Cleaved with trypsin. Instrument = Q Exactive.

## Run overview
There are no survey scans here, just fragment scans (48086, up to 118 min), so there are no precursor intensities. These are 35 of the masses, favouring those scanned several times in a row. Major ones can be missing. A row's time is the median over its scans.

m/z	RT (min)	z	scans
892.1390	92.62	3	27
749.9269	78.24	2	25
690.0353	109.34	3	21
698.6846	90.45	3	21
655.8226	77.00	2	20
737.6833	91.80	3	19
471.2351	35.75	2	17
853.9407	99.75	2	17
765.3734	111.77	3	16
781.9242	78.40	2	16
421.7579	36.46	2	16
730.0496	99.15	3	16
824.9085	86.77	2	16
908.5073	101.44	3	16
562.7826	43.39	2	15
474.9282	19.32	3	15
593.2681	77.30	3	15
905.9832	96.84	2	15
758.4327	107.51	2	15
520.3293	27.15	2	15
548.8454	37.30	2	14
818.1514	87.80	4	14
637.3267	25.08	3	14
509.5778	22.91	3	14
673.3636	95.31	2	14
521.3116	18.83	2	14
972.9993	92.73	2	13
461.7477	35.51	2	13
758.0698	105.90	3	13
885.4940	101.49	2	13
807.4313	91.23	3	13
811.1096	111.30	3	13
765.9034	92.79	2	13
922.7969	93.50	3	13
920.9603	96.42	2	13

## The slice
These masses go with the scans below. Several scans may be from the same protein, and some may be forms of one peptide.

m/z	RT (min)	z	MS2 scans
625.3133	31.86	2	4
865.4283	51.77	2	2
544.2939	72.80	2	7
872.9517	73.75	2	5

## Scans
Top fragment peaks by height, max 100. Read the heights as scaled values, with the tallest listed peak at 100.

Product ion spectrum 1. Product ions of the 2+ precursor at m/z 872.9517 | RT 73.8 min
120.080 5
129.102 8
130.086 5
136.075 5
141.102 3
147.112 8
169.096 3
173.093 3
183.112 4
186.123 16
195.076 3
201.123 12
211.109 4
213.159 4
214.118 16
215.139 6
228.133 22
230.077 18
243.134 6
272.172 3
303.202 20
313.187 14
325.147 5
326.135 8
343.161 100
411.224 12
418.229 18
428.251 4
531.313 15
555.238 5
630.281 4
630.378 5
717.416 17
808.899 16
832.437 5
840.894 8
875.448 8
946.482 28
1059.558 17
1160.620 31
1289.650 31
Identified fragments: -
Assignment: unidentified

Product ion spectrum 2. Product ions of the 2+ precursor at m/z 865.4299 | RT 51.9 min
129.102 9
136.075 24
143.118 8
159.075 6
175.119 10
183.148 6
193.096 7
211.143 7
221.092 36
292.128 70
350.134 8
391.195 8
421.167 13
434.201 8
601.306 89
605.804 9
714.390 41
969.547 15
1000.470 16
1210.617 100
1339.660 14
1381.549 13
Identified fragments:
  175.119 y1 +R
  601.306 y5
  714.390 y6 +I
  1000.470 y9 +NGD
  1210.617 y11 +PL
  605.804 y11++
  1339.660 y12 +E
  221.092 b2 +GY
  292.128 b3 +A
  391.195 b4 +V
  193.096 a2
  183.148 int. PL-CO
  211.143 int. PL
  136.075 Y immonium
Assignment: GYAVEPLNGDIPQNSR 99%

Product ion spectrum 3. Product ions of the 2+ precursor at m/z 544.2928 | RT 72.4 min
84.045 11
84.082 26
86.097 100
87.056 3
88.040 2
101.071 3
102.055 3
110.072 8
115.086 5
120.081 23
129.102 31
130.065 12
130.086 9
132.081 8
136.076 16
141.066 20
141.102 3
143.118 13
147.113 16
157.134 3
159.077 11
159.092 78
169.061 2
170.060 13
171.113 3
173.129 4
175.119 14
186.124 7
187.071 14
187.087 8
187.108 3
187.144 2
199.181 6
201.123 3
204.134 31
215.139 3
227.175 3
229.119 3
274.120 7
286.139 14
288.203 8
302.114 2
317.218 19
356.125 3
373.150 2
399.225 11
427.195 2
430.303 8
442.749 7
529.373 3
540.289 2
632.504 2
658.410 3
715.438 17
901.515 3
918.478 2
Identified fragments:
  147.113 y1 +K
  204.134 y2 +G
  317.218 y3 +I
  430.303 y4 +L
  529.373 y5 +V
  658.410 y6 +E
  715.438 y7 +G
  901.515 y8 +W
  187.071 b2 +AD
  373.150 b3 +W
  129.102 y1-H2O
  130.086 y1-NH3
  186.124 y2-H2O
  187.108 y2-NH3
  442.749 y8-NH3++
  169.061 b2-H2O
  159.077 a2
  143.118 int. IG-CO
  171.113 int. IG
  199.181 int. LI-CO
  201.123 int. EV-CO
  227.175 int. LI
  229.119 int. EV
  274.120 int. DW-CO
  286.139 int. GEV
  302.114 int. DW
  399.225 int. GEVL
  84.045 E-H2O immonium
  84.082 K-NH3 immonium
  86.097 L/I immonium
  88.040 D immonium
  102.055 E immonium
  159.092 W immonium
Assignment: ADWGEVLIGK 99%

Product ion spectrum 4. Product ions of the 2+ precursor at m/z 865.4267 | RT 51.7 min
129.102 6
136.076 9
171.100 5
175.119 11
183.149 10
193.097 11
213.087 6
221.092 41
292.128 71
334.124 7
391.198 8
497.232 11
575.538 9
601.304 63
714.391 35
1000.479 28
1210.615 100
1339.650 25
The same precursor as scan 2 and at about the same time. Shared peaks include scan 2's b3, b4, y1, y5, y6, y9, y11 and y12.
Identified fragments:
  175.119 y1 +R
  601.304 y5
  714.391 y6 +I
  1000.479 y9 +NGD
  1210.615 y11 +PL
  1339.650 y12 +E
  221.092 b2 +GY
  292.128 b3 +A
  391.198 b4 +V
  193.097 a2
  497.232 int. PLNGD
  136.076 Y immonium
Assignment: GYAVEPLNGDIPQNSR 99%

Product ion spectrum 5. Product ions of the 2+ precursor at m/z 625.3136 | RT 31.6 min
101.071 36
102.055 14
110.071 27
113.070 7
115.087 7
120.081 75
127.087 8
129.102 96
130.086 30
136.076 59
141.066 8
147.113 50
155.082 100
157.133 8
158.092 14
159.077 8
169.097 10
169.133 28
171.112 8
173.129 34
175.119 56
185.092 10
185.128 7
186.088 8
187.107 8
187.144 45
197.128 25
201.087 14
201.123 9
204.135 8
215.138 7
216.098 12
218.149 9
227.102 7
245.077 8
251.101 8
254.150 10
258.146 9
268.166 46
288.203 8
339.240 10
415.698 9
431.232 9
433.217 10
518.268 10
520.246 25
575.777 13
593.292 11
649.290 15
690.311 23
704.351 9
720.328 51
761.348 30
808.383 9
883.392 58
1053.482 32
Identified fragments:
  175.119 y1 +R
  433.217 y4 +SNG
  520.246 y5 +S
  649.290 y6 +E
  720.328 y7 +A
  883.392 y8 +Y
  575.777 y11++ +PGL
  197.128 b2 +VP
  254.150 b3 +G
  158.092 y1-NH3
  169.133 a2
  268.166 int. PGL
  431.232 int. PGLY
  102.055 E immonium
  136.076 Y immonium
Assignment: VPGLYAESSNGR 99%

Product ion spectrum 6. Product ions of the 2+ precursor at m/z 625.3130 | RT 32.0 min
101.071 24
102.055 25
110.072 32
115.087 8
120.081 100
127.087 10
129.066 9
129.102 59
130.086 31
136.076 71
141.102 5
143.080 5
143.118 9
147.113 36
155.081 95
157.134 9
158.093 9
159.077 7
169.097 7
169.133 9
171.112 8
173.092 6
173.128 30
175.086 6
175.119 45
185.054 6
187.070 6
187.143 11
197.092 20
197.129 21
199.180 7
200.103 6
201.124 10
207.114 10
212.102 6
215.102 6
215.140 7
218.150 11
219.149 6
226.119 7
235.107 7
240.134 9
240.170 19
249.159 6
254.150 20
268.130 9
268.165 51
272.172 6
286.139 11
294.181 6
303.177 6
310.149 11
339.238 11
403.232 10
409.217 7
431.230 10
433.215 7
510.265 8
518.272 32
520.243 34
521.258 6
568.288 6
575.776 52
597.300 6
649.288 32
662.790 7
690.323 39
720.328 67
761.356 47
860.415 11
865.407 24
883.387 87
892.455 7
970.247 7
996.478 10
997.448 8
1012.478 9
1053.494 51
Same precursor as scan 5 and at about the same time. Shared peaks include that scan's b3, y1, y4, y5, y6, y7, y8 and y11++.
Identified fragments:
  175.119 y1 +R
  433.215 y4 +SNG
  520.243 y5 +S
  649.288 y6 +E
  720.328 y7 +A
  883.387 y8 +Y
  996.478 y9 +L
  1053.494 y10 +G
  575.776 y11++ +P
  197.129 b2 +VP
  254.150 b3 +G
  158.093 y1-NH3
  169.133 a2
  268.165 int. PGL
  431.230 int. PGLY
  102.055 E immonium
  136.076 Y immonium
Assignment: VPGLYAESSNGR 99%
Apparently also in the isolation window: ATHVTSPGGGFVAGDSGAGAR [z=3] - b2 173.092, y3 303.177, b3 310.149, b4 409.217, b5 510.265, b6 597.300, y9 761.356, y10 860.415, b11 1012.478

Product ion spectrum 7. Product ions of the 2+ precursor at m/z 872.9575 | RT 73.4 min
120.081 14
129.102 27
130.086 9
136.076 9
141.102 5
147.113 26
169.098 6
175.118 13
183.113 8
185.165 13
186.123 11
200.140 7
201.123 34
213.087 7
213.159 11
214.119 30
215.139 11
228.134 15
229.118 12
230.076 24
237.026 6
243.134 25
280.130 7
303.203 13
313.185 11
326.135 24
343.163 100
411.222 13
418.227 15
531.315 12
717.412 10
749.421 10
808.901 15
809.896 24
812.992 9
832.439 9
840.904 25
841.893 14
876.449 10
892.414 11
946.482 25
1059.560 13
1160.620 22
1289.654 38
Identified fragments: -
Assignment: no confident match

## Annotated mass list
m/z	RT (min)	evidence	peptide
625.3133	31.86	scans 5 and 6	VPGLYAESSNGR
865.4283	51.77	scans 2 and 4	GYAVEPLNGDIPQNSR
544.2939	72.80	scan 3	ADWGEVLIGK
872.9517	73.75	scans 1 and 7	unlabelled